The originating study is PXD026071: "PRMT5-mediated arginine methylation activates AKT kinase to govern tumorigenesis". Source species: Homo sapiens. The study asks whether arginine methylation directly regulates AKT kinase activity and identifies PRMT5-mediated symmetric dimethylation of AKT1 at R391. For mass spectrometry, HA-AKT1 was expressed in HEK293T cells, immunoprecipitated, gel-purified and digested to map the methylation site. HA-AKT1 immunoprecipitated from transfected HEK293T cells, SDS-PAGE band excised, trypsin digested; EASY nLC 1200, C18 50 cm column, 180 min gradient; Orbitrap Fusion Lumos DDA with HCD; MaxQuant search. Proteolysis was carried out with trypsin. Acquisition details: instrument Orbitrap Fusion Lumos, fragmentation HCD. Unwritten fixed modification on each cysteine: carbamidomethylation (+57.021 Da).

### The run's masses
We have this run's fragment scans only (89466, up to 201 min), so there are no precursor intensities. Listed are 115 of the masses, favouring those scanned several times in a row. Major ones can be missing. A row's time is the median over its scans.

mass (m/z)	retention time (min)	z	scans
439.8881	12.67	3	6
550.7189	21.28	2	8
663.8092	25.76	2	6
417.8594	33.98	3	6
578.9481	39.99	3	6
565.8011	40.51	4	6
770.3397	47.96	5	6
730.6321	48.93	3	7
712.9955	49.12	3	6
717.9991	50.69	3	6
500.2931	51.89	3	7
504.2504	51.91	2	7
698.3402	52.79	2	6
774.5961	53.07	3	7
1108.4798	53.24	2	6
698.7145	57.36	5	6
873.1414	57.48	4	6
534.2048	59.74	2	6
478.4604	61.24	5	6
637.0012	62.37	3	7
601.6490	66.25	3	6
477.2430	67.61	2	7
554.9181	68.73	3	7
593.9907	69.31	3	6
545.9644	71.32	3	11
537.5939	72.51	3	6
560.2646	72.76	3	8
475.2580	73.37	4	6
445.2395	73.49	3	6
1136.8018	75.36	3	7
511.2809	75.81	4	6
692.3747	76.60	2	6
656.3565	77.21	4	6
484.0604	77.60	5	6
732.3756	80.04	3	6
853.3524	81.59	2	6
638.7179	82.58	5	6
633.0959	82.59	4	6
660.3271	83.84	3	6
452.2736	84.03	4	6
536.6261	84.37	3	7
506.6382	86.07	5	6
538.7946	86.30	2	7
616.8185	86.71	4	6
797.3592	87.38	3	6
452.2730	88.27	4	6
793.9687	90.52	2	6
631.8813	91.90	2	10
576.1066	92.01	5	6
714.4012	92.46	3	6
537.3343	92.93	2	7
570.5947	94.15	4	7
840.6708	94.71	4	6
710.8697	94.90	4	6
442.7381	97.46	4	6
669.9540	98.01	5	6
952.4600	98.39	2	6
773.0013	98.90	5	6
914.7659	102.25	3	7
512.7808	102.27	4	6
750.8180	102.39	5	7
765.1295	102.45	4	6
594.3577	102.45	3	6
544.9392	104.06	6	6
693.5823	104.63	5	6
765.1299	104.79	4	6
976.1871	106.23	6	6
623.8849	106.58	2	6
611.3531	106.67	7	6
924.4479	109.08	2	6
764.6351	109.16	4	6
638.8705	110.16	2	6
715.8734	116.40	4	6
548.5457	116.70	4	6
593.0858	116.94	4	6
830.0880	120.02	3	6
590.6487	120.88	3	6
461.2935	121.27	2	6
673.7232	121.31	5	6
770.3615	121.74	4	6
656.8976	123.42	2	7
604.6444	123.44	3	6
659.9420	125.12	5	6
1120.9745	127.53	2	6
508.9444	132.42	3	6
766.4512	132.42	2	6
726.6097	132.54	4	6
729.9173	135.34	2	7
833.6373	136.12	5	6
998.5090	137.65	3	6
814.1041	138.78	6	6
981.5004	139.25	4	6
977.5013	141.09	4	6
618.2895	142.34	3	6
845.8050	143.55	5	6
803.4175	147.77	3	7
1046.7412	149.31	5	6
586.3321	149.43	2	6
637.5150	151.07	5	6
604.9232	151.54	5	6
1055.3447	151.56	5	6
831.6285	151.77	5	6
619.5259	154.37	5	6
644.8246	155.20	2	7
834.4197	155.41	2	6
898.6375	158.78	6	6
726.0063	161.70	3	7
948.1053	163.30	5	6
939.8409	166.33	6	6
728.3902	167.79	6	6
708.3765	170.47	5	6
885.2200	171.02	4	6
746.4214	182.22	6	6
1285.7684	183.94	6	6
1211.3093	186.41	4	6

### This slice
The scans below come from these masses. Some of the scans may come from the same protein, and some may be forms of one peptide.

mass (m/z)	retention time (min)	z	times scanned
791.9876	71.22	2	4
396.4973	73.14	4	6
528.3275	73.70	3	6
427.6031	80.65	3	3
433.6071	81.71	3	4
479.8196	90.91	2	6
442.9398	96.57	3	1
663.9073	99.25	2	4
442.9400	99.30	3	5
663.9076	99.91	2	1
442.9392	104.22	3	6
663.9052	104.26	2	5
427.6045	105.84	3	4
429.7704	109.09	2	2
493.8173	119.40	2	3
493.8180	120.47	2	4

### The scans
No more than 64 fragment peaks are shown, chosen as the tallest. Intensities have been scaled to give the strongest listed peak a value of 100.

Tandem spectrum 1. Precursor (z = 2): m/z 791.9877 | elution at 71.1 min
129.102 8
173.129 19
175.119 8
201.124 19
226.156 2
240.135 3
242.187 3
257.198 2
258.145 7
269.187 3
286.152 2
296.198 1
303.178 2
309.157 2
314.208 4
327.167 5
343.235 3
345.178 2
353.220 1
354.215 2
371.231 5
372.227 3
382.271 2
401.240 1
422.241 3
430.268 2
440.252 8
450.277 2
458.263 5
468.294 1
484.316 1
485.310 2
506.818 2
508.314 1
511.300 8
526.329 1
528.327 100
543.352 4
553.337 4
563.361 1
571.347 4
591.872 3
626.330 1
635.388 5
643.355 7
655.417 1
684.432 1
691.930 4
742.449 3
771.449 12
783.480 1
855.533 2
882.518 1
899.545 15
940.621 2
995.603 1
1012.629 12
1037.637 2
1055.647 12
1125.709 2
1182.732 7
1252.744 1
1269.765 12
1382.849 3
First choice: SLLSGLLKKDPKQR
Confidence: very high, 99%
Protein: RAC-alpha serine/threonine-protein kinase (AKT1, P31749)
Peak annotations:
  175.119 y1
  303.178 y2
  528.327 y4
  643.355 y5
  771.449 y6
  899.545 y7
  450.277 y7^2
  1012.629 y8
  506.818 y8^2
  1125.709 y9
  563.361 y9^2
  1182.732 y10
  591.872 y10^2
  1269.765 y11
  635.388 y11^2
  1382.849 y12
  691.930 y12^2
  201.124 b2
  314.208 b3
  401.240 b4
  458.263 b5
  571.347 b6
  684.432 b7
  940.621 b9
  1055.647 b10
  286.152 y2-NH3
  511.300 y4-NH3
  626.330 y5-NH3
  882.518 y7-NH3
  995.603 y8-NH3
  1252.744 y11-NH3
  296.198 b3-H2O
  440.252 b5-H2O
  553.337 b6-H2O
  1037.637 b10-H2O
  173.129 a2
  430.268 a5
  543.352 a6
  783.480 precursor-NH3^2
  226.156 PK internal
  240.135 LSG-H2O internal
  242.187 LK internal
  257.198 KK internal
  258.145 LSG internal
  354.215 PKQ internal
  371.231 LLSG internal
  372.227 KKD internal
  485.310 LKKD internal

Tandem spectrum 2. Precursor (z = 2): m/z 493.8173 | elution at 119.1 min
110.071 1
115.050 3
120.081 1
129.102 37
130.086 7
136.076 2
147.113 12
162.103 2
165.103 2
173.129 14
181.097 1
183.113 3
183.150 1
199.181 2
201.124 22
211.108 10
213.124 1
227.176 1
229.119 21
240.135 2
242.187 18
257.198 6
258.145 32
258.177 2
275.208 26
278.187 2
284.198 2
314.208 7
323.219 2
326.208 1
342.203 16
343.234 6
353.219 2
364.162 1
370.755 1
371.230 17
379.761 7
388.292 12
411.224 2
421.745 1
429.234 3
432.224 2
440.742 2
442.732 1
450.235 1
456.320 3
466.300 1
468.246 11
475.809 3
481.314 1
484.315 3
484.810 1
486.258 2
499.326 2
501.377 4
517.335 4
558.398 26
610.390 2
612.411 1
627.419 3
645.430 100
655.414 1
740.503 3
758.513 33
First choice: (+27.99)-SLLSGLLKK
Confidence: high, 85%
Protein: RAC-alpha serine/threonine-protein kinase (AKT1, P31749)
Peak annotations:
  147.113 y1
  275.208 y2
  388.292 y3
  501.377 y4
  558.398 y5
  645.430 y6
  323.219 y6^2
  758.513 y7
  379.761 y7^2
  229.119 b2
  342.203 b3
  429.234 b4
  486.258 b5
  129.102 y1-H2O
  130.086 y1-NH3
  257.198 y2-H2O
  627.419 y6-H2O
  740.503 y7-H2O
  370.755 y7-H2O^2
  211.108 b2-H2O
  411.224 b4-H2O
  468.246 b5-H2O
  201.124 a2
  314.208 a3
  484.810 precursor-H2O^2
  199.181 LL-CO internal
  227.176 LL internal
  240.135 LSG-H2O internal
  242.187 LK internal
  258.145 LSG internal
  284.198 GLL internal
  371.230 LLSG internal

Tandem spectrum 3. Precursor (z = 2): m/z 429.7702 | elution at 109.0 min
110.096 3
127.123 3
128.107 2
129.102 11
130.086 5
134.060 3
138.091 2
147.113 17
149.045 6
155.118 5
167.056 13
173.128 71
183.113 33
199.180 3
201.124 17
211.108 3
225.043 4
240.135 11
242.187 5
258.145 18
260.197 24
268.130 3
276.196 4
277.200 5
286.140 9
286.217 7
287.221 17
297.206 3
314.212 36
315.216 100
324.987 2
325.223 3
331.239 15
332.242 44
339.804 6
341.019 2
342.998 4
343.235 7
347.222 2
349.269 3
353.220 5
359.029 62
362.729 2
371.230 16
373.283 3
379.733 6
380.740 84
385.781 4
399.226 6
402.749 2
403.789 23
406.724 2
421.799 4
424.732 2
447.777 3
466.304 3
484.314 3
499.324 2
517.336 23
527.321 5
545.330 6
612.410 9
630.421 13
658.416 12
Compared with scan 2, the neutral mass is about 128.09 Da lighter. Recurring here: scan 2's y1. Shifted by that mass: scan 2's y3 to 260.197 (y2 here), y4 to 373.283 (y3 here), y6 to 517.336 (y5 here), y7 to 630.421 (y6 here).
First choice: (+27.99)-SLLSGLLK
Confidence: high, 85%
Protein: RAC-alpha serine/threonine-protein kinase (AKT1, P31749)
Peak annotations:
  147.113 y1
  260.197 y2
  373.283 y3
  517.336 y5
  630.421 y6
  129.102 y1-H2O
  130.086 y1-NH3
  242.187 y2-H2O
  499.324 y5-H2O
  612.410 y6-H2O
  211.108 b2-H2O
  201.124 a2
  314.212 a3

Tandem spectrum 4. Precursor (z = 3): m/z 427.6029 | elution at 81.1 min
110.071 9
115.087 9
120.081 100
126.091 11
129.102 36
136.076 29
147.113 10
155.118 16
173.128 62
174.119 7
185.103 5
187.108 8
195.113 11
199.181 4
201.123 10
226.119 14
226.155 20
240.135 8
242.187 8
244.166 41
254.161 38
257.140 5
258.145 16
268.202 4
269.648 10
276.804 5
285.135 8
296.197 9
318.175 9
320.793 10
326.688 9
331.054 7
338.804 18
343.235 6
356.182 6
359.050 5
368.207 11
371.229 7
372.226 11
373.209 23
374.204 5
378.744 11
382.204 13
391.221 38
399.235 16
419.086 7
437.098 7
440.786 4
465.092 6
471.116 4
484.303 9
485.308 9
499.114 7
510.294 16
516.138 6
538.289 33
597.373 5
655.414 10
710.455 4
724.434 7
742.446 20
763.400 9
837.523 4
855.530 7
Relative to scan 1, the neutral mass is about 302.17 Da lighter. Recurring here: scan 1's b2. Shifted by that mass, divided by the ion's charge: that scan's y7 to 597.373 (y5 here), y8 to 710.455 (y6 here), y10^2 to 440.786 (y8^2 here), y11^2 to 484.303 (y9^2 here).
First choice: SLLSGLLKKD(-18.01)PK
Confidence: moderate, 65%
Protein: RAC-alpha serine/threonine-protein kinase (AKT1, P31749), if the peptide is right
Peak annotations:
  147.113 y1
  244.166 y2
  597.373 y5
  710.455 y6
  440.786 y8^2
  484.303 y9^2
  201.123 b2
  129.102 y1-H2O
  226.155 y2-H2O
  296.197 b3-H2O
  173.128 a2

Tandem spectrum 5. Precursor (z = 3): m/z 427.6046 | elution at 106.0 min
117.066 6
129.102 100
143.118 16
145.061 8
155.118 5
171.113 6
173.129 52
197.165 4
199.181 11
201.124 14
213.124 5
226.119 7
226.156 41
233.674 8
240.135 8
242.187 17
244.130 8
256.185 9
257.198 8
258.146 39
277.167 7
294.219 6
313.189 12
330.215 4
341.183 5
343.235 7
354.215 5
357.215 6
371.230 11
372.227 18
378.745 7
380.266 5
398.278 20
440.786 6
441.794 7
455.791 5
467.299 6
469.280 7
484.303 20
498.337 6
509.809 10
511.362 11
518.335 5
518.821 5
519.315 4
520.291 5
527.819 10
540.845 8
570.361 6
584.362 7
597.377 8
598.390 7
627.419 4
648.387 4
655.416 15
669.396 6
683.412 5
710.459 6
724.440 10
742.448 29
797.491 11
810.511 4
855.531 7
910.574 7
First choice: no confident match

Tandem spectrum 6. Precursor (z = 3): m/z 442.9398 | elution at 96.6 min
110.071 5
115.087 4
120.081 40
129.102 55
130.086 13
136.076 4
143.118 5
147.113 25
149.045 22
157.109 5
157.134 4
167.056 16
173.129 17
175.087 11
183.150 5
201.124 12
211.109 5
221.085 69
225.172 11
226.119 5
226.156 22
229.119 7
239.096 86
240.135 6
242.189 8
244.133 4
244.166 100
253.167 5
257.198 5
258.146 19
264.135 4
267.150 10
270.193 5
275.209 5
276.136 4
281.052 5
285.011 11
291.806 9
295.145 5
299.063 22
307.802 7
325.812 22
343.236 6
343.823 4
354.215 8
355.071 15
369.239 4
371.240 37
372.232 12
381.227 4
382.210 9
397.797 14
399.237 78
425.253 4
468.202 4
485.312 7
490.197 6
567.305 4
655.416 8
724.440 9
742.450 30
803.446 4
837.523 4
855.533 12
First choice: no confident match

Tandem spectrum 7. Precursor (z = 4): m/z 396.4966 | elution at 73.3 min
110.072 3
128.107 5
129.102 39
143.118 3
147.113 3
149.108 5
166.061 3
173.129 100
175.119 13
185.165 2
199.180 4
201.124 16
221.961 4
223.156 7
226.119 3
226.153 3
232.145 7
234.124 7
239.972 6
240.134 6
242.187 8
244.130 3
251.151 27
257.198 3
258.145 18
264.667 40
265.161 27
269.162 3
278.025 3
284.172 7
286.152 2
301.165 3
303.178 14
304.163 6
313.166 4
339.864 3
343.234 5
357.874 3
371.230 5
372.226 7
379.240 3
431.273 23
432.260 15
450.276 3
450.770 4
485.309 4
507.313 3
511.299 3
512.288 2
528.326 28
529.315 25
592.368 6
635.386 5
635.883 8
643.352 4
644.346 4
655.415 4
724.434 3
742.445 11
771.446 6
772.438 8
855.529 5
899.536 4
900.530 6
The same neutral mass as scan 1, in a different charge state, but 2 min later. The peaks in common include scan 1's y1, y2, y4, y5, y6, y7, y7^2 and y11^2.
First choice: SLLSGLLKKDPKQR
Confidence: very high, 99%
Protein: RAC-alpha serine/threonine-protein kinase (AKT1, P31749)
Peak annotations:
  175.119 y1
  303.178 y2
  431.273 y3
  528.326 y4
  264.667 y4^2
  643.352 y5
  771.446 y6
  899.536 y7
  450.276 y7^2
  635.386 y11^2
  201.124 b2
  286.152 y2-NH3
  511.299 y4-NH3
  173.129 a2
  226.153 PK internal
  240.134 LSG-H2O internal
  242.187 LK internal
  244.130 KD internal
  257.198 KK internal
  258.145 LSG internal
  371.230 LLSG internal
  372.226 KKD internal
  485.309 LKKD internal

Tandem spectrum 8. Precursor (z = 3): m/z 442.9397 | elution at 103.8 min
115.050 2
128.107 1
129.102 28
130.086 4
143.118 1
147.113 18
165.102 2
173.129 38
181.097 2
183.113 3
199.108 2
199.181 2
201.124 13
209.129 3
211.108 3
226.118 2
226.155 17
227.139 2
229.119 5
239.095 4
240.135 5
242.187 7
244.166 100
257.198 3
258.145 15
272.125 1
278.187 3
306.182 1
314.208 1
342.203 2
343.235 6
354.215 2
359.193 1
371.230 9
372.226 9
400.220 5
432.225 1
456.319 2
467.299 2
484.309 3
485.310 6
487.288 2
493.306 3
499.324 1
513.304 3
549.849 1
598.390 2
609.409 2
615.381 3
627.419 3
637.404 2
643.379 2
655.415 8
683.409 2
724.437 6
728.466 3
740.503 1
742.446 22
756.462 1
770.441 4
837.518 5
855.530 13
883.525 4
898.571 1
First choice: none found

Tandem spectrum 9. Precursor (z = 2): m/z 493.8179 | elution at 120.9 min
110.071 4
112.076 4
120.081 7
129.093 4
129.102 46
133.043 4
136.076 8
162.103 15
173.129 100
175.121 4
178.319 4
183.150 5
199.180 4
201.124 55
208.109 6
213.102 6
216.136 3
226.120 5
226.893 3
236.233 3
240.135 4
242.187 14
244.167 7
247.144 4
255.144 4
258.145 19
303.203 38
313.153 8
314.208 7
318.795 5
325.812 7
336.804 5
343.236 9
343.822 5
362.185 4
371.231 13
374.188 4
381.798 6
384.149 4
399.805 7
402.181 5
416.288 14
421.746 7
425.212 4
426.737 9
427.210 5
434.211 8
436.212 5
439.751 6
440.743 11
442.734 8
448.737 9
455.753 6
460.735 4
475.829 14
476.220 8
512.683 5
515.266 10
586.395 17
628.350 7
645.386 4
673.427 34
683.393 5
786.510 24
Relative to scan 1, this peptide measures about 596.34 Da lighter. Recurring here: scan 1's b2 and b3. Moved by the same mass: that scan's y7 to 303.203 (y2 here), y8 to 416.288 (y3 here), y10 to 586.395 (y5 here), y11 to 673.427 (y6 here), y12 to 786.510 (y7 here).
First choice: SLLSGLLK(+27.99)K
Confidence: high, 85%
Protein: RAC-alpha serine/threonine-protein kinase (AKT1, P31749)
Peak annotations:
  303.203 y2
  416.288 y3
  586.395 y5
  673.427 y6
  786.510 y7
  201.124 b2
  314.208 b3
  129.102 y1-H2O
  173.129 a2
  240.135 LSG-H2O internal
  258.145 LSG internal
  371.231 LLSG internal

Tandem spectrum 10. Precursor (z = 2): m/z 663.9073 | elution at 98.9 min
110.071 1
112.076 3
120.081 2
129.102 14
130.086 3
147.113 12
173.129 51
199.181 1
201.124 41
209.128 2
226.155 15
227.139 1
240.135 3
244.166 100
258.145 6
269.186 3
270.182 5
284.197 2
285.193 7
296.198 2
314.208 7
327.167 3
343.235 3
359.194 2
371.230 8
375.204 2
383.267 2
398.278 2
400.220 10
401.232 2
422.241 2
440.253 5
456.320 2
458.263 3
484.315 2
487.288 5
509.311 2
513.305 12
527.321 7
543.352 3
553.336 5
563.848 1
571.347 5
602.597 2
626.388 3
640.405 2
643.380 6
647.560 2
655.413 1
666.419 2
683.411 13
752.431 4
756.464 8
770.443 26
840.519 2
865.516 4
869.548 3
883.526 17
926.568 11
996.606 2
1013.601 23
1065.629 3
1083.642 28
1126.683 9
Relative to scan 9, the neutral mass is about 340.18 Da heavier. Recurring here: that scan's b2 and b3. Moved by the same mass: scan 9's y2 to 643.380 (y5 here), y3 to 756.464 (y6 here), y5 to 926.568 (y8 here), y6 to 1013.601 (y9 here), y7 to 1126.683 (y10 here).
First choice: SLLSGLLK(+27.99)KDPK
Confidence: high, 90%
Protein: RAC-alpha serine/threonine-protein kinase (AKT1, P31749)
Peak annotations:
  147.113 y1
  244.166 y2
  359.194 y3
  487.288 y4
  643.380 y5
  756.464 y6
  869.548 y7
  926.568 y8
  1013.601 y9
  1126.683 y10
  563.848 y10^2
  201.124 b2
  314.208 b3
  458.263 b5
  571.347 b6
  840.519 b8
  1083.642 b10
  129.102 y1-H2O
  130.086 y1-NH3
  226.155 y2-H2O
  227.139 y2-NH3
  296.198 b3-H2O
  440.253 b5-H2O
  553.336 b6-H2O
  666.419 b7-H2O
  1065.629 b10-H2O
  173.129 a2
  543.352 a6
  240.135 LSG-H2O internal
  258.145 LSG internal
  270.182 LK(+27.99) internal
  284.197 GLL internal
  285.193 K(+27.99)K internal
  371.230 LLSG internal
  383.267 LLK(+27.99) internal
  398.278 LK(+27.99)K internal
  400.220 K(+27.99)KD internal
  513.305 LK(+27.99)KD internal

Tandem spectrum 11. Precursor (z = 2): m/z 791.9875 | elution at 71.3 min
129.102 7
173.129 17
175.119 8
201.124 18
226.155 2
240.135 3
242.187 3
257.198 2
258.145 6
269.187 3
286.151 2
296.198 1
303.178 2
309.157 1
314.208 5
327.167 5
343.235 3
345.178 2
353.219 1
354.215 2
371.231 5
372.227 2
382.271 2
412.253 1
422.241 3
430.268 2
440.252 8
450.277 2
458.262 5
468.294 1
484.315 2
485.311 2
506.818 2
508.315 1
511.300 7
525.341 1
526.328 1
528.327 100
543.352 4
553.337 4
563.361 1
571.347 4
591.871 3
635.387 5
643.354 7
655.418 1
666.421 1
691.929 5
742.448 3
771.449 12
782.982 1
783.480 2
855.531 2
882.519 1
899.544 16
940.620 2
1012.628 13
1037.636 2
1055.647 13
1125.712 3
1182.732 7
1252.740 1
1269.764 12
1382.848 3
Same precursor as scan 1 and at about the same time. Shared peaks include scan 1's y9, y9^2, y10, y10^2, y11, y11^2, y12 and y12^2.
First choice: SLLSGLLKKDPKQR
Confidence: very high, 99%
Protein: RAC-alpha serine/threonine-protein kinase (AKT1, P31749)
Peak annotations:
  175.119 y1
  303.178 y2
  528.327 y4
  643.354 y5
  771.449 y6
  899.544 y7
  450.277 y7^2
  1012.628 y8
  506.818 y8^2
  1125.712 y9
  563.361 y9^2
  1182.732 y10
  591.871 y10^2
  1269.764 y11
  635.387 y11^2
  1382.848 y12
  691.929 y12^2
  201.124 b2
  314.208 b3
  458.262 b5
  571.347 b6
  940.620 b9
  1055.647 b10
  286.151 y2-NH3
  511.300 y4-NH3
  882.519 y7-NH3
  1252.740 y11-NH3
  296.198 b3-H2O
  440.252 b5-H2O
  553.337 b6-H2O
  666.421 b7-H2O
  1037.636 b10-H2O
  173.129 a2
  430.268 a5
  543.352 a6
  782.982 precursor-H2O^2
  783.480 precursor-NH3^2
  226.155 PK internal
  240.135 LSG-H2O internal
  242.187 LK internal
  257.198 KK internal
  258.145 LSG internal
  354.215 PKQ internal
  371.231 LLSG internal
  372.227 KKD internal
  485.311 LKKD internal

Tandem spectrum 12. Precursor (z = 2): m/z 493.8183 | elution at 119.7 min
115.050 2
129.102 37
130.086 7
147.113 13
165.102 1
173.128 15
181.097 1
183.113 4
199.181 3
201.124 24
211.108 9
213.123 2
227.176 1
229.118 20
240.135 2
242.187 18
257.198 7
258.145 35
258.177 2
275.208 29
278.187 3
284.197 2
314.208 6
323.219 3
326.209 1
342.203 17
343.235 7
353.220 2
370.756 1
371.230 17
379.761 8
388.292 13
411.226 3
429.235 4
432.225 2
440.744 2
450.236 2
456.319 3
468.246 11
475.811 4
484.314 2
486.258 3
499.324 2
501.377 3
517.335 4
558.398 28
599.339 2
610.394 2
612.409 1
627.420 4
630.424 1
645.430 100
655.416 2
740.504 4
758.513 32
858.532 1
Same precursor as scan 2. The peaks in common include that scan's y2, y3, y4, y5, y6, y6^2, y7 and y7^2.
First choice: (+27.99)-SLLSGLLKK
Confidence: high, 85%
Protein: RAC-alpha serine/threonine-protein kinase (AKT1, P31749)
Peak annotations:
  147.113 y1
  275.208 y2
  388.292 y3
  501.377 y4
  558.398 y5
  645.430 y6
  323.219 y6^2
  758.513 y7
  379.761 y7^2
  229.118 b2
  342.203 b3
  429.235 b4
  486.258 b5
  599.339 b6
  129.102 y1-H2O
  130.086 y1-NH3
  257.198 y2-H2O
  627.420 y6-H2O
  740.504 y7-H2O
  370.756 y7-H2O^2
  211.108 b2-H2O
  411.226 b4-H2O
  468.246 b5-H2O
  201.124 a2
  314.208 a3
  199.181 LL-CO internal
  227.176 LL internal
  240.135 LSG-H2O internal
  242.187 LK internal
  258.145 LSG internal
  284.197 GLL internal
  371.230 LLSG internal

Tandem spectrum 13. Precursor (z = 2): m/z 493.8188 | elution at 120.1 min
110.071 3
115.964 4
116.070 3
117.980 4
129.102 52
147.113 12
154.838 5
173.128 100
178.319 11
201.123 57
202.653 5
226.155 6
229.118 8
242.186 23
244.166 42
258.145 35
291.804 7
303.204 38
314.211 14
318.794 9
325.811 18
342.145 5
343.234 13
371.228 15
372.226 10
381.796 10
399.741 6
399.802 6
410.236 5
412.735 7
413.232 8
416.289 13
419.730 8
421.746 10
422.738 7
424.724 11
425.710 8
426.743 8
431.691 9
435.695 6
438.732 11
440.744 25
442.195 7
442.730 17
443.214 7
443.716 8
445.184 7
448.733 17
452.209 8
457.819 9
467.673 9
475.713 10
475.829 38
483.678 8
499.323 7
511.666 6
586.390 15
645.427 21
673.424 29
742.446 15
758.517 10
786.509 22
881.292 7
The same precursor as scan 9. Shared peaks include scan 9's b2, b3, y2, y3, y5, y6 and y7.
First choice: SLLSGLLK(+27.99)K
Confidence: high, 90%
Protein: RAC-alpha serine/threonine-protein kinase (AKT1, P31749)
Peak annotations:
  147.113 y1
  303.204 y2
  416.289 y3
  586.390 y5
  673.424 y6
  786.509 y7
  201.123 b2
  314.211 b3
  129.102 y1-H2O
  173.128 a2
  258.145 LSG internal
  371.228 LLSG internal

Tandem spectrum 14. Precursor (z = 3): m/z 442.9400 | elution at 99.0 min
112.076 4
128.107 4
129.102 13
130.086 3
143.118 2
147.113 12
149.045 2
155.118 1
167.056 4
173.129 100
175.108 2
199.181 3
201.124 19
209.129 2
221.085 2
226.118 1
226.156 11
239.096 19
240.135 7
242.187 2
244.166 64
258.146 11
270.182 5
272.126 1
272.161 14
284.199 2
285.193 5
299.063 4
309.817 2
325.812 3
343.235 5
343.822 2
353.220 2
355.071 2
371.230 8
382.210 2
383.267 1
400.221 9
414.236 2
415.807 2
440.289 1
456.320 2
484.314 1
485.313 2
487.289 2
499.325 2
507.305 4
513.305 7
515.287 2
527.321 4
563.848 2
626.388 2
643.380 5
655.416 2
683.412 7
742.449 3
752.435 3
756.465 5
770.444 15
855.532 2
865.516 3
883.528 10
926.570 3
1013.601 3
The same neutral mass as scan 10, at another charge and at about the same time. A modification may sit on another residue here, which would move the fragments between the two sites. Shared peaks include scan 10's b2, y1, y2, y5, y6, y8, y9 and y10^2.
First choice: SLLSGLLKK(+27.99)DPK
Confidence: moderate, 70%
Close rivals: SLLSGLLK(+27.99)KDPK, very low, 15%
The fragments leave the site open.
Protein: RAC-alpha serine/threonine-protein kinase (AKT1, P31749)
Peak annotations, taking the likeliest candidate:
  147.113 y1
  244.166 y2
  515.287 y4
  258.146 y4^2
  643.380 y5
  756.465 y6
  926.570 y8
  1013.601 y9
  507.305 y9^2
  563.848 y10^2
  201.124 b2
  129.102 y1-H2O
  130.086 y1-NH3
  226.156 y2-H2O
  173.129 a2
  242.187 LK internal
  272.126 K(+27.99)D internal
  284.199 GLL internal
  285.193 KK(+27.99) internal
  371.230 LLSG internal
  400.221 KK(+27.99)D internal
  513.305 LKK(+27.99)D internal

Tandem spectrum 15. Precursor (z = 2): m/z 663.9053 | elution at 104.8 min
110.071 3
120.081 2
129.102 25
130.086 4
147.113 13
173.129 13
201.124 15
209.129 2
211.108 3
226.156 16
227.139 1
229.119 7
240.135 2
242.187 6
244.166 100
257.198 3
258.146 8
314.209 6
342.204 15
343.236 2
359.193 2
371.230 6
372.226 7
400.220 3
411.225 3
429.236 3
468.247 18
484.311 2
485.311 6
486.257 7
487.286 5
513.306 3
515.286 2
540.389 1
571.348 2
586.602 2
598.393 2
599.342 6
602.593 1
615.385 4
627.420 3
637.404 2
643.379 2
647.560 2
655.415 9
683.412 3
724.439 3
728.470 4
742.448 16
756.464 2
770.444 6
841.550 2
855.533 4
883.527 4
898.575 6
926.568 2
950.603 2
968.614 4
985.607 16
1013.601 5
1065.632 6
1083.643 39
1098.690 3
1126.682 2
The same precursor as scan 10, but 6 min later. A modification may sit on another residue here, which would move the fragments between the two sites. Recurring here: scan 10's b10, y1, y2, y3 and y4.
First choice: (+27.99)-SLLSGLLKKDPK
Confidence: high, 90%
Protein: RAC-alpha serine/threonine-protein kinase (AKT1, P31749)
Peak annotations:
  147.113 y1
  244.166 y2
  359.193 y3
  487.286 y4
  615.385 y5
  728.470 y6
  841.550 y7
  898.575 y8
  985.607 y9
  1098.690 y10
  229.119 b2
  342.204 b3
  429.236 b4
  486.257 b5
  599.342 b6
  968.614 b9
  1083.643 b10
  129.102 y1-H2O
  130.086 y1-NH3
  226.156 y2-H2O
  227.139 y2-NH3
  211.108 b2-H2O
  411.225 b4-H2O
  468.247 b5-H2O
  950.603 b9-H2O
  1065.632 b10-H2O
  201.124 a2
  314.209 a3
  571.348 a6
  240.135 LSG-H2O internal
  242.187 LK internal
  257.198 KK internal
  258.146 LSG internal
  371.230 LLSG internal
  372.226 KKD internal
  485.311 LKKD internal

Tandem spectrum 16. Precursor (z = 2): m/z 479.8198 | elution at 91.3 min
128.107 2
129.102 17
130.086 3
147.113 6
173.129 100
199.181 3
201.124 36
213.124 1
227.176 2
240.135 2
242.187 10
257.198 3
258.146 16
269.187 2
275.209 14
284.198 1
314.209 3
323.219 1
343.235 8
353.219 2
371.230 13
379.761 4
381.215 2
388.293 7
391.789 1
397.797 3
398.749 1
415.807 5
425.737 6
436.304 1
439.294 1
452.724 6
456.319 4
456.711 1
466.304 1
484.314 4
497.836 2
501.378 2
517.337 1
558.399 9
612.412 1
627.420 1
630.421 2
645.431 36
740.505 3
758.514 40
Relative to scan 2, the neutral mass is about 28.00 Da lighter. Recurring here: that scan's y2, y3, y4, y5, y6, y6^2, y7 and y7^2. Moved by the same mass: scan 2's b2 to 201.124, b3 to 314.209.
First choice: SLLSGLLKK
Confidence: very high, 99%
Protein: RAC-alpha serine/threonine-protein kinase (AKT1, P31749)
Peak annotations:
  147.113 y1
  275.209 y2
  388.293 y3
  501.378 y4
  558.399 y5
  645.431 y6
  323.219 y6^2
  758.514 y7
  379.761 y7^2
  436.304 y8^2
  201.124 b2
  314.209 b3
  129.102 y1-H2O
  130.086 y1-NH3
  257.198 y2-H2O
  627.420 y6-H2O
  740.505 y7-H2O
  173.129 a2
  199.181 LL-CO internal
  227.176 LL internal
  240.135 LSG-H2O internal
  242.187 LK internal
  258.146 LSG internal
  284.198 GLL internal
  371.230 LLSG internal

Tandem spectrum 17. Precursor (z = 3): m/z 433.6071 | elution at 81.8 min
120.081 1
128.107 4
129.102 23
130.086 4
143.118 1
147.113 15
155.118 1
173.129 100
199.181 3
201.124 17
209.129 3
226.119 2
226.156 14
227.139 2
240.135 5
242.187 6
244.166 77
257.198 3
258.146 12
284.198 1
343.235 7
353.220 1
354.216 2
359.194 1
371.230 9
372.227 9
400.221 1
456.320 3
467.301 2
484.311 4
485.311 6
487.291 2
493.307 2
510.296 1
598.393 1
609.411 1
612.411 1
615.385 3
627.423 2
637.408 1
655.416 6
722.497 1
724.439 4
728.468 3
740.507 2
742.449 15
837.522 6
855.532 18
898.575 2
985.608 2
Compared with scan 15, the neutral mass is about 28.00 Da lighter. The peaks in common include that scan's y1, y2, y3, y4, y5, y6, y8 and y9. Moved by the same mass: scan 15's b2 to 201.124.
First choice: SLLSGLLKKDPK
Confidence: very high, 99%
Protein: RAC-alpha serine/threonine-protein kinase (AKT1, P31749)
Peak annotations:
  147.113 y1
  244.166 y2
  359.194 y3
  487.291 y4
  615.385 y5
  728.468 y6
  898.575 y8
  985.608 y9
  493.307 y9^2
  201.124 b2
  129.102 y1-H2O
  130.086 y1-NH3
  226.156 y2-H2O
  227.139 y2-NH3
  173.129 a2
  240.135 LSG-H2O internal
  242.187 LK internal
  257.198 KK internal
  258.146 LSG internal
  284.198 GLL internal
  371.230 LLSG internal
  372.227 KKD internal
  485.311 LKKD internal

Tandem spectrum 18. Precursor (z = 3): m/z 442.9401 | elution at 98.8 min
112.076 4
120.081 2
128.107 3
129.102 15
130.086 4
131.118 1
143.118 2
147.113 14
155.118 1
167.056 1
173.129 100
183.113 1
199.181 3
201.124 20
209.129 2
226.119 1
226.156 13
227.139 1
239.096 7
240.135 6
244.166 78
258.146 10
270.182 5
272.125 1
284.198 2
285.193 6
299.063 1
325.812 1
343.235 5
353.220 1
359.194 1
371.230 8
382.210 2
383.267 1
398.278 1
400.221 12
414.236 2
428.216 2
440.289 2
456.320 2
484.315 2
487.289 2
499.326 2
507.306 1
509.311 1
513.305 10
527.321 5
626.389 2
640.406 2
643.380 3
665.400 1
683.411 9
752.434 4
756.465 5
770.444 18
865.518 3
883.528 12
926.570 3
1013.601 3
Same neutral mass as scan 10, at another charge and at about the same time. Recurring here: that scan's y1, y2, y3, y4, y5, y6, y8 and y9.
First choice: SLLSGLLK(+27.99)KDPK
Confidence: moderate, 70%
Close rivals: SLLSGLLKK(+27.99)DPK, very low, 20%
The fragments leave the site open.
Protein: RAC-alpha serine/threonine-protein kinase (AKT1, P31749)
Peak annotations, taking the likeliest candidate:
  147.113 y1
  244.166 y2
  359.194 y3
  487.289 y4
  643.380 y5
  756.465 y6
  926.570 y8
  1013.601 y9
  507.306 y9^2
  201.124 b2
  129.102 y1-H2O
  130.086 y1-NH3
  226.156 y2-H2O
  227.139 y2-NH3
  183.113 b2-H2O
  173.129 a2
  240.135 LSG-H2O internal
  258.146 LSG internal
  270.182 LK(+27.99) internal
  284.198 GLL internal
  285.193 K(+27.99)K internal
  371.230 LLSG internal
  383.267 LLK(+27.99) internal
  398.278 LK(+27.99)K internal
  400.221 K(+27.99)KD internal
  440.289 GLLK(+27.99) internal
  513.305 LK(+27.99)KD internal

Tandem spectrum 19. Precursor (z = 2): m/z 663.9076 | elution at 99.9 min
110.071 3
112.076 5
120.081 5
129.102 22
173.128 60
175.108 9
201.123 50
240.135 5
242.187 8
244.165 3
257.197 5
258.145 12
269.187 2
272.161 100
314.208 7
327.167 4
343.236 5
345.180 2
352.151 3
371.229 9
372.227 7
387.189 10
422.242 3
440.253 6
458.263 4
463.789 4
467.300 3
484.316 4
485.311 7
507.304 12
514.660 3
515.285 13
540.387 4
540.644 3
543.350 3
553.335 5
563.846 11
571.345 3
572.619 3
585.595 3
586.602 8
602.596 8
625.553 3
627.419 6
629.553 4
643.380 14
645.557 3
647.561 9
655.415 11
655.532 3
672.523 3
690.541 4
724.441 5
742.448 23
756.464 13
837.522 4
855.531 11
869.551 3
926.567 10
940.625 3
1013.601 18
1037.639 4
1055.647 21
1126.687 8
First choice: no reliable match

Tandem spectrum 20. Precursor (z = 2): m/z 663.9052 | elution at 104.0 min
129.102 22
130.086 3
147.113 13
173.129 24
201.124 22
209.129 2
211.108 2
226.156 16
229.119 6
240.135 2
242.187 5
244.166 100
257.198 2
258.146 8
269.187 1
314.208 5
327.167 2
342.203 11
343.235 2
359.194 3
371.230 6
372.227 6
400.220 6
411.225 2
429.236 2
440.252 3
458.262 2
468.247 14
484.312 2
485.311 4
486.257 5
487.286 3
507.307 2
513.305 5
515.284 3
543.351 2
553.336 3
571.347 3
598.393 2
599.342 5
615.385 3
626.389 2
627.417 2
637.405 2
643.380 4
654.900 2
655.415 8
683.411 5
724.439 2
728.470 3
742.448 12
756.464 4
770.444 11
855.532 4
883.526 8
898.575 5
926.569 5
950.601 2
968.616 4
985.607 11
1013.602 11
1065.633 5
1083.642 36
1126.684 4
First choice: SLLSGLLKK(+27.99)DPK
Confidence: very low, 35%
Close rivals: SLLS(+27.99)GLLKKDPK, very low, 35%; (+27.99)-SLLSGLLKKDPK, very low, 10%
The fragments leave the site open.
Protein: RAC-alpha serine/threonine-protein kinase (AKT1, P31749)
Peak annotations, taking the likeliest candidate:
  147.113 y1
  244.166 y2
  359.194 y3
  515.284 y4
  643.380 y5
  756.464 y6
  926.569 y8
  1013.602 y9
  507.307 y9^2
  1126.684 y10
  201.124 b2
  314.208 b3
  458.262 b5
  571.347 b6
  968.616 b9
  1083.642 b10
  129.102 y1-H2O
  130.086 y1-NH3
  226.156 y2-H2O
  440.252 b5-H2O
  553.336 b6-H2O
  950.601 b9-H2O
  1065.633 b10-H2O
  173.129 a2
  543.351 a6
  654.900 precursor-H2O^2
  240.135 LSG-H2O internal
  242.187 LK internal
  258.146 LSG internal
  371.230 LLSG internal
  400.220 KK(+27.99)D internal
  513.305 LKK(+27.99)D internal

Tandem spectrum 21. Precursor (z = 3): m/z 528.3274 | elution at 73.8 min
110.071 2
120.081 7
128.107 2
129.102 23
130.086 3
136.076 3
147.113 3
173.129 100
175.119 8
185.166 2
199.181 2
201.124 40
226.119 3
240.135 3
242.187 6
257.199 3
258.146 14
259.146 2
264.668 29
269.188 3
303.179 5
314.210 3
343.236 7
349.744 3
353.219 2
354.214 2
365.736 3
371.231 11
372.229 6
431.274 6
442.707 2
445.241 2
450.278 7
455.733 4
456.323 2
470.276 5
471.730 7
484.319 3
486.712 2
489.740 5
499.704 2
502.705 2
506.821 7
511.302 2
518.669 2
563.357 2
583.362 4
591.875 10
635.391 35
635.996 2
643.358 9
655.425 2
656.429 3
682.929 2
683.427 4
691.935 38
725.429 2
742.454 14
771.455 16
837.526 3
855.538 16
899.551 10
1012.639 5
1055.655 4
Same neutral mass as scan 11, in a different charge state, but 2 min later. The peaks in common include scan 11's y7, y7^2, y8, y8^2, y9^2, y10^2, y11^2 and y12^2.
First choice: SLLSGLLKKDPKQR
Confidence: very high, 99%
Protein: RAC-alpha serine/threonine-protein kinase (AKT1, P31749)
Peak annotations:
  175.119 y1
  303.179 y2
  431.274 y3
  264.668 y4^2
  643.358 y5
  771.455 y6
  899.551 y7
  450.278 y7^2
  1012.639 y8
  506.821 y8^2
  563.357 y9^2
  591.875 y10^2
  635.391 y11^2
  691.935 y12^2
  201.124 b2
  314.210 b3
  1055.655 b10
  511.302 y4-NH3
  583.362 y10-NH3^2
  682.929 y12-H2O^2
  683.427 y12-NH3^2
  173.129 a2
  240.135 LSG-H2O internal
  242.187 LK internal
  257.199 KK internal
  258.146 LSG internal
  354.214 PKQ internal
  371.231 LLSG internal
  372.229 KKD internal

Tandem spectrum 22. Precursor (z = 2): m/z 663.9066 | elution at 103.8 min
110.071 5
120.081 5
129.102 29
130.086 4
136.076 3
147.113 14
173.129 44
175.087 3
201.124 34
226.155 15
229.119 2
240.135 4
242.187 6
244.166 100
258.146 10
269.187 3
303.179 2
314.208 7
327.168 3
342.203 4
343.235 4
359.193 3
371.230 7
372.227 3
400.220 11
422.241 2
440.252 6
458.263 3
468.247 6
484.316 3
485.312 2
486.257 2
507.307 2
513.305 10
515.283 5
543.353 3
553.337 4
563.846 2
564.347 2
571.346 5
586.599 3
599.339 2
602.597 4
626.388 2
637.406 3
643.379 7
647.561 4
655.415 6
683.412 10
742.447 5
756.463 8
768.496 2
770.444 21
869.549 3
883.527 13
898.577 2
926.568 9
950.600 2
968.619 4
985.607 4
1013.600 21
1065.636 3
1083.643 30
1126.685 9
Same precursor as scan 10, but 5 min later. A modification may sit on another residue here, which would move the fragments between the two sites. Recurring here: that scan's y3, y5, y6, y7, y8, y9, y10 and y10^2.
First choice: SLLSGLLKK(+27.99)DPK
Confidence: high, 90%
Protein: RAC-alpha serine/threonine-protein kinase (AKT1, P31749)
Peak annotations:
  147.113 y1
  244.166 y2
  359.193 y3
  515.283 y4
  643.379 y5
  756.463 y6
  869.549 y7
  926.568 y8
  1013.600 y9
  507.307 y9^2
  1126.685 y10
  563.846 y10^2
  201.124 b2
  314.208 b3
  458.263 b5
  571.346 b6
  968.619 b9
  1083.643 b10
  129.102 y1-H2O
  130.086 y1-NH3
  226.155 y2-H2O
  440.252 b5-H2O
  553.337 b6-H2O
  950.600 b9-H2O
  1065.636 b10-H2O
  173.129 a2
  543.353 a6
  240.135 LSG-H2O internal
  242.187 LK internal
  258.146 LSG internal
  371.230 LLSG internal
  400.220 KK(+27.99)D internal
  513.305 LKK(+27.99)D internal
  564.347 y10^2 13C

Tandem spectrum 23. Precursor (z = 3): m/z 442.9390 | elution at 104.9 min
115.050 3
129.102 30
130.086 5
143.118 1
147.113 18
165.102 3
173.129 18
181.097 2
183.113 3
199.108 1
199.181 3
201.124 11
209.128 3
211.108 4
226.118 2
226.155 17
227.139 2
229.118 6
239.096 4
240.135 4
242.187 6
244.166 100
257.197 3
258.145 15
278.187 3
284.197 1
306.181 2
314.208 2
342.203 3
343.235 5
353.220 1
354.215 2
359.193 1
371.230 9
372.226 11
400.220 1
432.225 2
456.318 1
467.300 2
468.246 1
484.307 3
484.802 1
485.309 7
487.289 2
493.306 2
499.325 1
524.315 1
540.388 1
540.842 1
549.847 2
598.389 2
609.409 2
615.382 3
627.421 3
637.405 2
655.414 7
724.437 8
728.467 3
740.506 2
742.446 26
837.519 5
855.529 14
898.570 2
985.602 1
The same neutral mass as scan 15, at another charge and at about the same time. Shared peaks include scan 15's y1, y2, y3, y4, y5, y6, y8 and y9.
First choice: (+27.99)-SLLSGLLKKDPK
Confidence: high, 85%
Protein: RAC-alpha serine/threonine-protein kinase (AKT1, P31749)
Peak annotations:
  147.113 y1
  244.166 y2
  359.193 y3
  487.289 y4
  615.382 y5
  728.467 y6
  898.570 y8
  985.602 y9
  493.306 y9^2
  549.847 y10^2
  229.118 b2
  342.203 b3
  129.102 y1-H2O
  130.086 y1-NH3
  226.155 y2-H2O
  227.139 y2-NH3
  540.842 y10-H2O^2
  211.108 b2-H2O
  468.246 b5-H2O
  201.124 a2
  314.208 a3
  240.135 LSG-H2O internal
  242.187 LK internal
  257.197 KK internal
  258.145 LSG internal
  284.197 GLL internal
  371.230 LLSG internal
  372.226 KKD internal
  485.309 LKKD internal

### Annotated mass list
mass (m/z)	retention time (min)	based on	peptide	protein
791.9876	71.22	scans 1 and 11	SLLSGLLKKDPKQR	AKT1
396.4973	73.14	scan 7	SLLSGLLKKDPKQR	AKT1
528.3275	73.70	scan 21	SLLSGLLKKDPKQR	AKT1
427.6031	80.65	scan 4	SLLSGLLKKD(-18.01)PK (uncertain)	AKT1, if the peptide is right
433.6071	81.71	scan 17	SLLSGLLKKDPK	AKT1
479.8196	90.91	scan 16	SLLSGLLKK	AKT1
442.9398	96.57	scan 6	unassigned	-
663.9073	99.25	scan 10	SLLSGLLK(+27.99)KDPK	AKT1
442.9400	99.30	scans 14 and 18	SLLSGLLKK(+27.99)DPK (site uncertain)	AKT1
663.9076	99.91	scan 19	unassigned	-
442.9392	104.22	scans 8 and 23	(+27.99)-SLLSGLLKKDPK	AKT1
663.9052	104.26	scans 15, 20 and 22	SLLSGLLKK(+27.99)DPK	AKT1
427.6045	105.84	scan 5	unassigned	-
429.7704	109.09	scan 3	(+27.99)-SLLSGLLK	AKT1
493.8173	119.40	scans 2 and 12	(+27.99)-SLLSGLLKK	AKT1
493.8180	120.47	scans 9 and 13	SLLSGLLK(+27.99)K	AKT1

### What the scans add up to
- Scans 1, 2, 3, 7, 9, 10, 11, 12, 13, 14, 15, 16, 17, 18, 20, 21, 22 and 23: 4 peptides of RAC-alpha serine/threonine-protein kinase (AKT1, P31749). These scans cover residues 378-391 of its 480 residues. Scan 4 may belong here too.